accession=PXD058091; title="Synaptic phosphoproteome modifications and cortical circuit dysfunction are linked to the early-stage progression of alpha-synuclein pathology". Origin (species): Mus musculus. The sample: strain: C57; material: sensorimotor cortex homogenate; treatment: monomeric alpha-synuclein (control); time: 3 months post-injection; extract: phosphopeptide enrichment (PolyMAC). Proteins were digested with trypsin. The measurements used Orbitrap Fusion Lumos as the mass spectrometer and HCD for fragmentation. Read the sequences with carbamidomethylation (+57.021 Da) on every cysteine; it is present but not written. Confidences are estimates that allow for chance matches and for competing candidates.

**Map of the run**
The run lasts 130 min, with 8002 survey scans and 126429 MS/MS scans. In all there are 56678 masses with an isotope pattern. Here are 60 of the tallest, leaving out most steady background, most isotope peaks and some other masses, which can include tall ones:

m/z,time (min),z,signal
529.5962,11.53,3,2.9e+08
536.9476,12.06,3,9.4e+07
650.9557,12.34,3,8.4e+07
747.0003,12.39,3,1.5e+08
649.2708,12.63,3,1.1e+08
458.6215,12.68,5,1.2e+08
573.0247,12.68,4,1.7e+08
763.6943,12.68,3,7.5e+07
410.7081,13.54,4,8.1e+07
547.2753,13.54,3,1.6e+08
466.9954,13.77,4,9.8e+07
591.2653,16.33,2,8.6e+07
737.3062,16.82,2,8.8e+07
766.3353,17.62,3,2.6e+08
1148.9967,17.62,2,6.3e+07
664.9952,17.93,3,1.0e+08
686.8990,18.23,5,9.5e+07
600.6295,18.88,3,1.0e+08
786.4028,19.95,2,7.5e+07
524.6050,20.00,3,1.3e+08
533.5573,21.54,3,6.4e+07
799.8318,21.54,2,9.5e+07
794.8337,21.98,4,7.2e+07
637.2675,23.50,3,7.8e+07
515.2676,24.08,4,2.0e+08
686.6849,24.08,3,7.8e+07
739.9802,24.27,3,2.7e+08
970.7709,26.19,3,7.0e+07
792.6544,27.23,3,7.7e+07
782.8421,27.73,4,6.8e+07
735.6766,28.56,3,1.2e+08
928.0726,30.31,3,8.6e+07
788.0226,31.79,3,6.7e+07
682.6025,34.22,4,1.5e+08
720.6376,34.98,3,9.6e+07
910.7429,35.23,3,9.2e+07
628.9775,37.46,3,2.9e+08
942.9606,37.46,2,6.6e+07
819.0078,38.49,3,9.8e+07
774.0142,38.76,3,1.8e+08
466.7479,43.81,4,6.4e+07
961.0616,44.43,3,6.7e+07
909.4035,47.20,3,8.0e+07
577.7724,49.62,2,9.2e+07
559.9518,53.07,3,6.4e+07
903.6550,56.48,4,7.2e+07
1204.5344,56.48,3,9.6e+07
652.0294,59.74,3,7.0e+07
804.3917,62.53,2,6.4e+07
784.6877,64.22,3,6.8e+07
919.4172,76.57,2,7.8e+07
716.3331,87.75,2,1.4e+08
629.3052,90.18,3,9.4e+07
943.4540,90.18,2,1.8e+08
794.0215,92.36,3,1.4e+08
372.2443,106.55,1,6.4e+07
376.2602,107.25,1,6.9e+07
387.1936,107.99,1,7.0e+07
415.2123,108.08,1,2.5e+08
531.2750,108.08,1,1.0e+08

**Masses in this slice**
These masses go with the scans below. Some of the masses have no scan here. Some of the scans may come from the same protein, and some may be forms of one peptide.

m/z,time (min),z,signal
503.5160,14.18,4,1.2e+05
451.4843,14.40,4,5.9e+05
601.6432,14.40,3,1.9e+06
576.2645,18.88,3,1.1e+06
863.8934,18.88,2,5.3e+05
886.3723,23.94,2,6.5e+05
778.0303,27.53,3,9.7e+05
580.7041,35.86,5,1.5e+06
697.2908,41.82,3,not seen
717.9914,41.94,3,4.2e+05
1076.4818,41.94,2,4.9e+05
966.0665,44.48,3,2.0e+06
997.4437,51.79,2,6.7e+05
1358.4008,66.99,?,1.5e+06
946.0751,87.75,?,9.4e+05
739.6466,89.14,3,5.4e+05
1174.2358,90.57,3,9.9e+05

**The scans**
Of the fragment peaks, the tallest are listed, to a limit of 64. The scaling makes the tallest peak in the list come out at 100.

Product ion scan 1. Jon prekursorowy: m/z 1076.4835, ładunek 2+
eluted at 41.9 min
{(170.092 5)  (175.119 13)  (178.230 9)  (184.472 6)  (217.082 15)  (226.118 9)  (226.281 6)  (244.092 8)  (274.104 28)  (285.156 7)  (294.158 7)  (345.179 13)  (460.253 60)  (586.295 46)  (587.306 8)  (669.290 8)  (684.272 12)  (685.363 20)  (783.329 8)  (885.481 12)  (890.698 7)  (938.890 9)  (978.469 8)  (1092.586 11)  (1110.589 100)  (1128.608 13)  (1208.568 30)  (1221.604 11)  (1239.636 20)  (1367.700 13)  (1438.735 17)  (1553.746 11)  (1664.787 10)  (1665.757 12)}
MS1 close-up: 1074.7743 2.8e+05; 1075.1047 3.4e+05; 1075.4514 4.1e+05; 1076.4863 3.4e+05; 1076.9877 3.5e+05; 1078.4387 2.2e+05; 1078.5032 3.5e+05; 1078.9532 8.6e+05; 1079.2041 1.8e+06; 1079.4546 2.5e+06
Ion assignments:
ion	m/z
y11-H3PO4+	1110.59
y4+	460.25
y6-H3PO4+	586.30
y11+	1208.57
b3+	274.10
y7-H3PO4+	685.36
y12-H3PO4+	1239.64
y14-H3PO4+	1438.74
b2+	217.08
y13-H3PO4+	1367.70
y1+	175.12
y9-H3PO4+	885.48
y6+	684.27
y15-H3PO4+	1553.75
internal PQ	226.12
b7-H2O+	669.29
internal QD	244.09
internal GVQ	285.16
Interpretation: SEGVQDAQEPQSLVGS(ph)PSTR
Probability correct: 98%
Source protein: a variant or close relative of Rho guanine nucleotide exchange factor 12 (Arhgef12, Q8R4H2)

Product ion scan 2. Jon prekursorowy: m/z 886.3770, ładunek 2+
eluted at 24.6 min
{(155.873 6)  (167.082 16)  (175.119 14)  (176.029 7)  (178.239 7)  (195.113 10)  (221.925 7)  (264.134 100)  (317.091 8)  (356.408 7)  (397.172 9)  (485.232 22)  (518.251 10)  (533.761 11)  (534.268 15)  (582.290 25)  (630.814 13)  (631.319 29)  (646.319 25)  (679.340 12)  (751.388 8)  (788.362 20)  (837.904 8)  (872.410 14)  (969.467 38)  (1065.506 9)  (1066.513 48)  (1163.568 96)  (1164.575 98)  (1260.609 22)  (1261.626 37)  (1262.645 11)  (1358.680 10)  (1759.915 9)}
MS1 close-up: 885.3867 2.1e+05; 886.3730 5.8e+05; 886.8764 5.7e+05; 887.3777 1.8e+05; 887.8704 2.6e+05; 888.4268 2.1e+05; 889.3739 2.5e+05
Ion assignments:
ion	m/z
y11+ isotope	1164.58
y11+	1163.57
y10+	1066.51
y9+	969.47
y6+	646.32
y11++	582.29
y9++	485.23
y12+	1260.61
y10++ isotope	534.27
y1+	175.12
y8+	872.41
y12++	630.81
y13++	679.34
y10++	533.76
internal PP	195.11
b3-H3PO4+	317.09
Interpretation: SCS(ph)PPPPPPEPTSEGR
Probability correct: 65%
Competing matches: S(ph)CSPPPPPPEPTSEGR (30%)
These differ only in where the modification sits.
Source protein: Breast carcinoma-amplified sequence 1 homolog (Bcas1, Q80YN3)

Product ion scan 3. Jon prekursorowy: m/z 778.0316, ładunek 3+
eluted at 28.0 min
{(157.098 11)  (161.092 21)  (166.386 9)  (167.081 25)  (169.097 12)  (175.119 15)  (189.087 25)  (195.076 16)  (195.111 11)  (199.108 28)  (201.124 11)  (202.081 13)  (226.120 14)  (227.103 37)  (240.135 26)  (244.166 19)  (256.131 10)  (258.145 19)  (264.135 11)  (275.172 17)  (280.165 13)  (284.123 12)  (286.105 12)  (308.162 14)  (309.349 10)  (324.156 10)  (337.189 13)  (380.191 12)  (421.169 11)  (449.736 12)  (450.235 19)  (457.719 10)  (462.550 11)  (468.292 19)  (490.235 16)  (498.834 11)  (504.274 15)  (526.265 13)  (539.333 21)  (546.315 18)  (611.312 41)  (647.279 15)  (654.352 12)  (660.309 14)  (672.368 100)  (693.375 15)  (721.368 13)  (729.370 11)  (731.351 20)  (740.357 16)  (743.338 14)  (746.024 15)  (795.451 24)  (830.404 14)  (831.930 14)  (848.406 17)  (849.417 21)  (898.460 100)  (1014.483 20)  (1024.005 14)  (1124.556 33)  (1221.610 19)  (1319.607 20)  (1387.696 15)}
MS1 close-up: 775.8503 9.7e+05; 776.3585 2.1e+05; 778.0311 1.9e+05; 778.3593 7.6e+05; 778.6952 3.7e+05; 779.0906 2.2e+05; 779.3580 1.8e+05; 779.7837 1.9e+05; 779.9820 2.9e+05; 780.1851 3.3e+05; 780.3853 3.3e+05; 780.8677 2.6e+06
Ion assignments:
ion	m/z
y9+	898.46
y7+	672.37
y12++	611.31
y11+	1124.56
b2+	189.09
a2+	161.09
y12+	1221.61
y2-NH3+	258.15
y2+	275.17
y14-H3PO4+	1387.70
y5+	504.27
internal PAG	226.12
y14++	743.34
internal PAGTAQ	526.27
b3-NH3+	286.11
y9++	449.74
y7-H2O+	654.35
internal PPE	324.16
Interpretation: TSNSVEKTPS(ph)PPEPEPAGTAQK
Probability correct: 75%
Competing matches: TSNSVEKT(ph)PSPPEPEPAGTAQK (15%)
These differ only in where the modification sits.
Source protein: Breast carcinoma-amplified sequence 1 homolog (Bcas1, Q80YN3)

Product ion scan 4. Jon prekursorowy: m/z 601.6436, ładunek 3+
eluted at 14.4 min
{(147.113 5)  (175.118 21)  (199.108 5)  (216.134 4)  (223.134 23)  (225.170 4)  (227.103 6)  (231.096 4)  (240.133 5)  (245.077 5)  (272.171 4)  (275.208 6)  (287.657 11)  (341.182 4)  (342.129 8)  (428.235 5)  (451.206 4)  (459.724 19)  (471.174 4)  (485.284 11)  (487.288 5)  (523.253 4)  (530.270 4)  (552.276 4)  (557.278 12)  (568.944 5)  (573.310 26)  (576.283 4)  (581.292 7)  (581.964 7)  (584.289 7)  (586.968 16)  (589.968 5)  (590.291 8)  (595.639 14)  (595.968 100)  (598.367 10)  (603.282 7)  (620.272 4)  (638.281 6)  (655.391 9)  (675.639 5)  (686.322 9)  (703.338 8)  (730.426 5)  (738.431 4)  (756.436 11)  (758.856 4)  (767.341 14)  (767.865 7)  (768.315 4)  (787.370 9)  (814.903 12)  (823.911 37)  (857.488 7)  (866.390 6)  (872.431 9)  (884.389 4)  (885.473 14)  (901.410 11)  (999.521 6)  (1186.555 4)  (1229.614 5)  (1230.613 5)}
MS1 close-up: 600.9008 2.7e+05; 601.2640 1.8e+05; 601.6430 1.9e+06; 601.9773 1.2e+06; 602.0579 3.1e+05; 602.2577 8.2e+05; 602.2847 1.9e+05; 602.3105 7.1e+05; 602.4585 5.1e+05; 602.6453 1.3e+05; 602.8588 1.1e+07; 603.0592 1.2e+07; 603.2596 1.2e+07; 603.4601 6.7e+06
Ion assignments:
ion	m/z
p-NH3+++	595.97
y14++	823.91
y3++	223.13
y1+	175.12
y7++	459.72
p-H2O+++	595.64
b8+	885.47
b14++	814.90
y4-NH3+	557.28
y7-NH3+	901.41
y4++	287.66
b4+	485.28
b7+	756.44
b5+	598.37
y5-NH3+	686.32
b6+	655.39
y6-NH3+	787.37
a8+	857.49
y10++	603.28
b9+	999.52
b11+ isotope	1230.61
b11+	1229.61
y3-NH3+	428.24
b7-H2O+	738.43
internal TE	231.10
y13-NH3++	758.86
y7-NH3++	451.21
Interpretation: RLQSIGTENTEENRR
Probability correct: 99%
Source protein: Fructose-bisphosphate aldolase A (Aldoa, P05064)

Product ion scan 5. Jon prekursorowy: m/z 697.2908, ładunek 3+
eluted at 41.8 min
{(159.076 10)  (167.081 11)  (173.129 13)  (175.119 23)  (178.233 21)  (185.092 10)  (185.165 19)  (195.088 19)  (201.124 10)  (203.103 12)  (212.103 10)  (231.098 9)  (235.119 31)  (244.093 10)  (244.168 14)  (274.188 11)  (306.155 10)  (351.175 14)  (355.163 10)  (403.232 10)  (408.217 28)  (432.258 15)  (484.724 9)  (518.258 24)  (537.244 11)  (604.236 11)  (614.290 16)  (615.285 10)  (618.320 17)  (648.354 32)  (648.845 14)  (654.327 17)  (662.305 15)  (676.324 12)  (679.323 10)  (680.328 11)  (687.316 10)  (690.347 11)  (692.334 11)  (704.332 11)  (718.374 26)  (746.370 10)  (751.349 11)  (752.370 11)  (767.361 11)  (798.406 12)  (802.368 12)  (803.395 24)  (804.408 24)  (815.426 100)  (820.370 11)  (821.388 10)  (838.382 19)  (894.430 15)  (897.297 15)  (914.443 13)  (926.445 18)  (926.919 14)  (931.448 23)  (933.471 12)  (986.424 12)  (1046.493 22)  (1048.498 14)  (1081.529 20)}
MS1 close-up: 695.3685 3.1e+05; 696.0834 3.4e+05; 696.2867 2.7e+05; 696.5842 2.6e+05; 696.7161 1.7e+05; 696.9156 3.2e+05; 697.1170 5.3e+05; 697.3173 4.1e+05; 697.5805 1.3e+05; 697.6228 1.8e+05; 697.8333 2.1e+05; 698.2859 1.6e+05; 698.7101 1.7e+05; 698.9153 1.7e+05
Ion assignments:
ion	m/z
y7+	815.43
y7++	408.22
y6+	718.37
y4+	518.26
y1+	175.12
b2+	195.09
y6-NH3++	351.18
y7-NH3+	798.41
y2+	274.19
y3+	403.23
Interpretation: GHSETS(ph)TLS(ph)SQPSIDEVR
Probability correct: 10%
Competing matches: GHS(ph)ETSTLS(ph)SQPSIDEVR (10%); GHSETST(ph)LS(ph)SQPSIDEVR (10%); GHSETSTLS(ph)S(ph)QPSIDEVR (10%)
These differ only in where the modification sits.
Source protein: RIKEN cDNA D430041D05 gene (D430041D05Rik, A0A2R8VKG2), if the peptide is right

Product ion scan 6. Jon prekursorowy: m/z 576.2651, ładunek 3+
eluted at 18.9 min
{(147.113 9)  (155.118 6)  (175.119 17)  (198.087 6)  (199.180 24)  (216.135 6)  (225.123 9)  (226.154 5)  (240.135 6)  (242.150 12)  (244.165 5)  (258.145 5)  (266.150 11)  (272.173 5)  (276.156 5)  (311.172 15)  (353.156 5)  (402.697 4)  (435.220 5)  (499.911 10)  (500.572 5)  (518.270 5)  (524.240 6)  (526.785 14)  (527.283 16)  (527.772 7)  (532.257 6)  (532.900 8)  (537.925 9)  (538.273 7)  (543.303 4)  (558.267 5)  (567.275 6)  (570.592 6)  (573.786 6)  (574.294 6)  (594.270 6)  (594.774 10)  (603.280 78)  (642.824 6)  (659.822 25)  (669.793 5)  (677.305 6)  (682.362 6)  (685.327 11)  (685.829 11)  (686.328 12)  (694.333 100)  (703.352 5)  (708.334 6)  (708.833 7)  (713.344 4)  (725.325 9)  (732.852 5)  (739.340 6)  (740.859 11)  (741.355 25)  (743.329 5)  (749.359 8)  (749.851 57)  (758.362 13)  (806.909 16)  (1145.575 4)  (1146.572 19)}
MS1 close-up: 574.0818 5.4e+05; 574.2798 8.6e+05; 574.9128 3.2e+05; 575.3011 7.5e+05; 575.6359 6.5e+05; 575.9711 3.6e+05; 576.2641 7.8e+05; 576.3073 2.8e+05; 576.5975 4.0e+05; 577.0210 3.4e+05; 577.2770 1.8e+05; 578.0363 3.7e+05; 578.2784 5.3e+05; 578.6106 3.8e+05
Ion assignments:
ion	m/z
y12-H3PO4++	694.33
y10++	603.28
y11++	659.82
y1+	175.12
b3-H3PO4+	311.17
y13-H3PO4++	758.36
b2+	242.15
y5-NH3+	686.33
y5-H2O+	685.33
y10-NH3++	594.77
b2-NH3+	225.12
p-NH3+++	570.59
y4+	574.29
y10-H2O++	594.27
y8++	524.24
y5+	703.35
y12++	743.33
y6++	402.70
Interpretation: LQS(ph)IGTENTEENRR
Probability correct: 99%
Source protein: Fructose-bisphosphate aldolase A (Aldoa, P05064)

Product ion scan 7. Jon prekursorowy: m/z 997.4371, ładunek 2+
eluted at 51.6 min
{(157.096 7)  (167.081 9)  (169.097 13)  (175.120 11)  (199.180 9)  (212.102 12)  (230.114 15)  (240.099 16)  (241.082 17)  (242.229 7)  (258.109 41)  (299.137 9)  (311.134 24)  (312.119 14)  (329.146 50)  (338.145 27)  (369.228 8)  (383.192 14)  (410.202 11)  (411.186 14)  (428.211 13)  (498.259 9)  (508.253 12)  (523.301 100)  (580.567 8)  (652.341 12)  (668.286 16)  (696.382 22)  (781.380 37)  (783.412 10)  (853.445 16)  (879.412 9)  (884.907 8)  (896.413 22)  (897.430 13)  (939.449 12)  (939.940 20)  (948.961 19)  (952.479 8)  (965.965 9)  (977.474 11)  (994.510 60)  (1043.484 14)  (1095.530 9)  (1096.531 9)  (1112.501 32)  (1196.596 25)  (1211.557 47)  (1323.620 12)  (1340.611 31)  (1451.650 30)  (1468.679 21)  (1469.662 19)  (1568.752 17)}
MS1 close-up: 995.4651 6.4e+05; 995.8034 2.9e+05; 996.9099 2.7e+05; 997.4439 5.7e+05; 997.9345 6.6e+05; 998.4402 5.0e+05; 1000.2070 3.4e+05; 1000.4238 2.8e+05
Ion assignments:
ion	m/z
y5+	523.30
b3+	329.15
b2+	258.11
y7+	781.38
y10-H3PO4+	1112.50
y12-H3PO4+	1340.61
b3-H2O+	311.13
y8+	896.41
y13-H3PO4+	1468.68
b2-NH3+	241.08
b2-H2O+	240.10
b6-NH3+	668.29
a2+	230.11
b4-NH3+	411.19
b3-NH3+	312.12
y9+	1043.48
b4+	428.21
y6+	652.34
b4-H2O+	410.20
y1+	175.12
y3+	369.23
Interpretation: QEAVQEVS(ph)FDEEPGPPR
Probability correct: 99%
Source protein: Microtubule-associated serine/threonine-protein kinase 3 (Mast3, Q3U214)

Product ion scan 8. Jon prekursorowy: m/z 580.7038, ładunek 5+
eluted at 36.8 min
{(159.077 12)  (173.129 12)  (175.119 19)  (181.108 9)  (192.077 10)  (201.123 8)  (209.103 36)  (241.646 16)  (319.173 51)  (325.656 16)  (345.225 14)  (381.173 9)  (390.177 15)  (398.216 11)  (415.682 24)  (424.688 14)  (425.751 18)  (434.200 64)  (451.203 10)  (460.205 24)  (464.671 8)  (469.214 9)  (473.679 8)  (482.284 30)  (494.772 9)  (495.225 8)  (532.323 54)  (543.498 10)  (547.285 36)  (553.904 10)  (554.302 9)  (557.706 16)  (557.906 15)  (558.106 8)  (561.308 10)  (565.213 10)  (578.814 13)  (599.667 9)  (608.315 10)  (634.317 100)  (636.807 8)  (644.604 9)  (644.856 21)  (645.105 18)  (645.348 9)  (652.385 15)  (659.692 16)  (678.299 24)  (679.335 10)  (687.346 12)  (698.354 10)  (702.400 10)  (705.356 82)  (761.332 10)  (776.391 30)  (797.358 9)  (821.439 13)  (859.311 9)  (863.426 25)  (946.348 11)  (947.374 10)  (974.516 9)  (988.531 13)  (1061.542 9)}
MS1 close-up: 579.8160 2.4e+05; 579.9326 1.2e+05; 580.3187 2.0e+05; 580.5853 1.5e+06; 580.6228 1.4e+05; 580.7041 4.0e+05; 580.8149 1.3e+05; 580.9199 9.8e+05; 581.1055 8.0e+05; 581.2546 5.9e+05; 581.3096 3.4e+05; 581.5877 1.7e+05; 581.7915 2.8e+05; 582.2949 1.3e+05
Ion assignments:
ion	m/z
b2+	209.10
y4+	482.28
y1+	175.12
y8++	425.75
y4++	241.65
y6+	652.39
y3+	345.23
b6+	608.32
y19+++	698.35
a2+	181.11
b5+	495.23
y12++	636.81
Interpretation: AHSAQIAKPIRPGHYPASS(ph)PTAVHAVR
Probability correct: 45%
Competing matches: AHSAQIAKPIRPGHY(ph)PASSPTAVHAVR (30%); AHSAQIAKPIRPGHYPAS(ph)SPTAVHAVR (10%)
These differ only in where the modification sits.
Source protein: Kinesin heavy chain isoform 5C (Kif5c, P28738)

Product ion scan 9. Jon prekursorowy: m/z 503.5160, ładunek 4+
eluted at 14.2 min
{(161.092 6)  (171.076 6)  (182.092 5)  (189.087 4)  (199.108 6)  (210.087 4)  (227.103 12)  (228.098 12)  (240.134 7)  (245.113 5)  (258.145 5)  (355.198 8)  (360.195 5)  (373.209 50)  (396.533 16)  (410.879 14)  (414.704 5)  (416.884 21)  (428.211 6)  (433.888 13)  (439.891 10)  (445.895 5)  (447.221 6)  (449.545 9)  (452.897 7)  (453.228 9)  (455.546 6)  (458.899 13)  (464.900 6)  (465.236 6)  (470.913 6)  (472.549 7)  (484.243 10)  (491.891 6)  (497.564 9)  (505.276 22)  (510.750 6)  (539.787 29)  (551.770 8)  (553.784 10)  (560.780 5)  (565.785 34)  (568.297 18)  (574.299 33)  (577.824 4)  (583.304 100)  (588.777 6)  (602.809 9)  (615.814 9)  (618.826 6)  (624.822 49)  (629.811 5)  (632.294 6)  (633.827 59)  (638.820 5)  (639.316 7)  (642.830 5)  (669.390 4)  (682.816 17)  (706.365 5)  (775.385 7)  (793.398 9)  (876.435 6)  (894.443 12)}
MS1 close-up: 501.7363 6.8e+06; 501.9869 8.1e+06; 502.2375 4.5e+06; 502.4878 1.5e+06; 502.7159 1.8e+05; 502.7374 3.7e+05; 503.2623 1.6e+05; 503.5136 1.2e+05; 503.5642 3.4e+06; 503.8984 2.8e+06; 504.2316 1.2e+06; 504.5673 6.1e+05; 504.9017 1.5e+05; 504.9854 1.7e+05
Ion assignments:
ion	m/z
b12++	633.83
y7++	373.21
b12-H2O++	624.82
y11++	565.79
b10++	505.28
y8++	453.23
y12++	629.81
Interpretation: RALTDPVQGAPCSAEALVR
Probability correct: 90%
Source protein: Mucosa-associated lymphoid tissue lymphoma translocation protein 1 homolog (Malt1, Q2TBA3)

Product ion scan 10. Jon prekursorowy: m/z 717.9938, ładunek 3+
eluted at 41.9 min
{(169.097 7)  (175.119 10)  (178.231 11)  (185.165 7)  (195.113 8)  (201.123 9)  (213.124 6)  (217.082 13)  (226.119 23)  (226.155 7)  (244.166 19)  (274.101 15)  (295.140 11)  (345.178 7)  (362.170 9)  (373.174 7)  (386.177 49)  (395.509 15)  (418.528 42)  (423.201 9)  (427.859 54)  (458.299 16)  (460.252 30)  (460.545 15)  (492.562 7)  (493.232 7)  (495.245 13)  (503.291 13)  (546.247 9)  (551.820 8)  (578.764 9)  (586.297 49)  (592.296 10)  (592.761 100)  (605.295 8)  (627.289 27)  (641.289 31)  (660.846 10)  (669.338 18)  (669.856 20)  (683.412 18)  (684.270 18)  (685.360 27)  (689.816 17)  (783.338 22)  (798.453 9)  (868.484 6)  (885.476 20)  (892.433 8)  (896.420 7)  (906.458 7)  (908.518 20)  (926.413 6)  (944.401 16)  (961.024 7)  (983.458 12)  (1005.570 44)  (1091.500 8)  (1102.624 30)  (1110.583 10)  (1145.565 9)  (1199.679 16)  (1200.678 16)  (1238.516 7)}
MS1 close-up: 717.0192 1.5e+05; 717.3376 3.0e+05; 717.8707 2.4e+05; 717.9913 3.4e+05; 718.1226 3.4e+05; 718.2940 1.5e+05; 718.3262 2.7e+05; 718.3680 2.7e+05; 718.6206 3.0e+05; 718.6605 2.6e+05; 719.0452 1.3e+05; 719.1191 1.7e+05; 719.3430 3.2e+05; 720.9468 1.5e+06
The same neutral mass as scan 1, at another charge and at about the same time. Recurring here: scan 1's b2+, b3+, y1+, y4+ and y6+.
Ion assignments:
ion	m/z
y6-H3PO4+	586.30
y4+	460.25
y7-H3PO4+	685.36
y7+	783.34
y9-H3PO4+	885.48
y6+	684.27
b9+	944.40
b3+	274.10
b2+	217.08
y9+	983.46
y1+	175.12
y11-H3PO4+	1110.58
y8-H3PO4+	798.45
a4+	345.18
b4+	373.17
b12-H2O+	1238.52
y8+	896.42
Interpretation: SEGVQDAQEPQSLVGS(ph)PSTR
Probability correct: 98%
Source protein: a variant or close relative of Rho guanine nucleotide exchange factor 12 (Arhgef12, Q8R4H2)

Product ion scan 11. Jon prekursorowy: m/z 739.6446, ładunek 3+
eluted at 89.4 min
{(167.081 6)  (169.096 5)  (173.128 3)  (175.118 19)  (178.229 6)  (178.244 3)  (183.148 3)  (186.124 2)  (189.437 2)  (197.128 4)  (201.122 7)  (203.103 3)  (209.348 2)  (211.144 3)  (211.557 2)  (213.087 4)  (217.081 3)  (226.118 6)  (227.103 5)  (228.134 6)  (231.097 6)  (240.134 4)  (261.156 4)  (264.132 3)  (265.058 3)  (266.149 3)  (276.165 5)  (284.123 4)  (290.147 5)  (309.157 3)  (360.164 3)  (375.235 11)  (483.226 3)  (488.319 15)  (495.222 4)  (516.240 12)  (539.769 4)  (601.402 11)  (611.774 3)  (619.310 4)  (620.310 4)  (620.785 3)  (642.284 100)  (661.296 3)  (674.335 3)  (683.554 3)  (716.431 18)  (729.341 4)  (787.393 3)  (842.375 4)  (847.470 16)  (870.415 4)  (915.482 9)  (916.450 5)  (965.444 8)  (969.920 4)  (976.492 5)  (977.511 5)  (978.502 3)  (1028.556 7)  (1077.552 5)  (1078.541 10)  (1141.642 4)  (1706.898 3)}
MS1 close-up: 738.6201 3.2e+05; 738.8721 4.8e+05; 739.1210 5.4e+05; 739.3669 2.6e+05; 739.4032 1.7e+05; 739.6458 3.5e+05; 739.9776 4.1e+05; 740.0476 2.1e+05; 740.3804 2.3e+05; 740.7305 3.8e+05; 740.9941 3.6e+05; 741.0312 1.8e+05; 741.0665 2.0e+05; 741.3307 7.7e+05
Ion assignments:
ion	m/z
y1+	175.12
y6+	716.43
y7+	847.47
y4+	488.32
y3+	375.24
y5+	601.40
y2+	276.17
y9+	1077.55
b5-H3PO4+	495.22
internal PGE	284.12
Interpretation: (pyro)-QSLNS(ph)PS(ph)PGETEMDLLVTR
Probability correct: 80%
Competing matches: (pyro)-QS(ph)LNSPS(ph)PGETEMDLLVTR (15%)
These differ only in where the modification sits.
Source protein: RIKEN cDNA D430041D05 gene (D430041D05Rik, A0A2R8VKG2)

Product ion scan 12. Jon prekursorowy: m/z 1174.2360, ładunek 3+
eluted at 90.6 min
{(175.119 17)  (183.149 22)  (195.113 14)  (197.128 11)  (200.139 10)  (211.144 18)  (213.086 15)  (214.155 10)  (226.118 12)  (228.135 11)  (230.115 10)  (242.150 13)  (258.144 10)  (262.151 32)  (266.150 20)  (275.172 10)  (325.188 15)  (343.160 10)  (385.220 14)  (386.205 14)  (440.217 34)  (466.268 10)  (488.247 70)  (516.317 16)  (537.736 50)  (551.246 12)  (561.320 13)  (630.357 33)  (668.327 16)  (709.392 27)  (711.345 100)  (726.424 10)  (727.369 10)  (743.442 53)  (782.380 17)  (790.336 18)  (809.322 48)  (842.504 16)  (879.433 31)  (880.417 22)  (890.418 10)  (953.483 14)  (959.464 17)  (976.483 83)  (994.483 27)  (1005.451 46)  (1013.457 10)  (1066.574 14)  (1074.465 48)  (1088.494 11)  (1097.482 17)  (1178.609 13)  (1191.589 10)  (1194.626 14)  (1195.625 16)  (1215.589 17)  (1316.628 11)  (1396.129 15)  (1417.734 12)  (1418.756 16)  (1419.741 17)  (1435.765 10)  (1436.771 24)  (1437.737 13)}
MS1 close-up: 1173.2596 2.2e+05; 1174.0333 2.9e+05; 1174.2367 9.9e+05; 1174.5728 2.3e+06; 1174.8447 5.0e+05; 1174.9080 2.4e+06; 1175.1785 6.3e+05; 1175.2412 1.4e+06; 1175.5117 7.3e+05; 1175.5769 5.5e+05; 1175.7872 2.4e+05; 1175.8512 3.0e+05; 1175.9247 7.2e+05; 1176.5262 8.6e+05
Ion assignments:
ion	m/z
y7-H3PO4+	711.35
y10-H3PO4+	976.48
y4+	488.25
y10++	537.74
y7+	809.32
y10+	1074.47
y9-H3PO4++	440.22
y2+	262.15
y9-H3PO4+	879.43
b7-NH3+	709.39
y19-H3PO4++	994.48
internal PL-CO	183.15
internal PPA	266.15
internal PL	211.14
y1+	175.12
y8-H3PO4+	782.38
internal PLNDLD	668.33
b13-NH3+	1418.76
b11+ isotope	1195.63
internal PLN	325.19
internal DP	213.09
b11+	1194.63
internal PP	195.11
b2+	242.15
internal QP	226.12
internal LN	228.14
a2+	214.16
internal LND	343.16
b7+	726.42
y12-H3PO4+	1191.59
b5-NH3+	466.27
internal AK	200.14
Interpretation: QLGLAKDPLEEIQPLNDLDESQPPAPGS(ph)PESR
Probability correct: 90%
Source protein: Microtubule-associated serine/threonine-protein kinase 3 (Mast3, Q3U214)

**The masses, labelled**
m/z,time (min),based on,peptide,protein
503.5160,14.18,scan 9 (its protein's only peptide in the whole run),RALTDPVQGAPCSAEALVR,Malt1 (rests on one peptide)
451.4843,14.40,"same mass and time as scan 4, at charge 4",RLQSIGTENTEENRR,Aldoa
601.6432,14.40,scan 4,RLQSIGTENTEENRR,Aldoa
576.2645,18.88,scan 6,LQS(ph)IGTENTEENRR,Aldoa
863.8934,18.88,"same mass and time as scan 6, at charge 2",LQS(ph)IGTENTEENRR,Aldoa
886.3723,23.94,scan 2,SCS(ph)PPPPPPEPTSEGR (site uncertain),Bcas1
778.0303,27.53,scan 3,TSNSVEKTPS(ph)PPEPEPAGTAQK (site uncertain),Bcas1
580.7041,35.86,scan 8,AHSAQIAKPIRPGHYPASS(ph)PTAVHAVR (site uncertain),Kif5c
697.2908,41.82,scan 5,GHSETS(ph)TLS(ph)SQPSIDEVR (only a guess),"RIKEN cDNA D430041D05 gene (A0A2R8VKG2), if the peptide is right"
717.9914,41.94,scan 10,SEGVQDAQEPQSLVGS(ph)PSTR,a variant or close relative of Arhgef12
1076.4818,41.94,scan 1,SEGVQDAQEPQSLVGS(ph)PSTR,a variant or close relative of Arhgef12
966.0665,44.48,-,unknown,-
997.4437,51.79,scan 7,QEAVQEVS(ph)FDEEPGPPR,Mast3
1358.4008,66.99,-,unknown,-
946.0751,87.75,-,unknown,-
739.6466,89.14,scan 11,(pyro)-QSLNS(ph)PS(ph)PGETEMDLLVTR (site uncertain),RIKEN cDNA D430041D05 gene (A0A2R8VKG2)
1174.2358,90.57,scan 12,QLGLAKDPLEEIQPLNDLDESQPPAPGS(ph)PESR,Mast3

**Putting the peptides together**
- Scans 2 and 3: 2 peptides of Breast carcinoma-amplified sequence 1 homolog (Bcas1, Q80YN3). These scans cover residues 388-403 and 516-537 of its 633 residues.
- Scans 4 and 6: 2 peptides of Fructose-bisphosphate aldolase A (Aldoa, P05064). These scans cover residues 43-57 of its 364 residues.
- Scans 7 and 12: 2 peptides of Microtubule-associated serine/threonine-protein kinase 3 (Mast3, Q3U214). These scans cover residues 343-374 and 1282-1298 of its 1321 residues.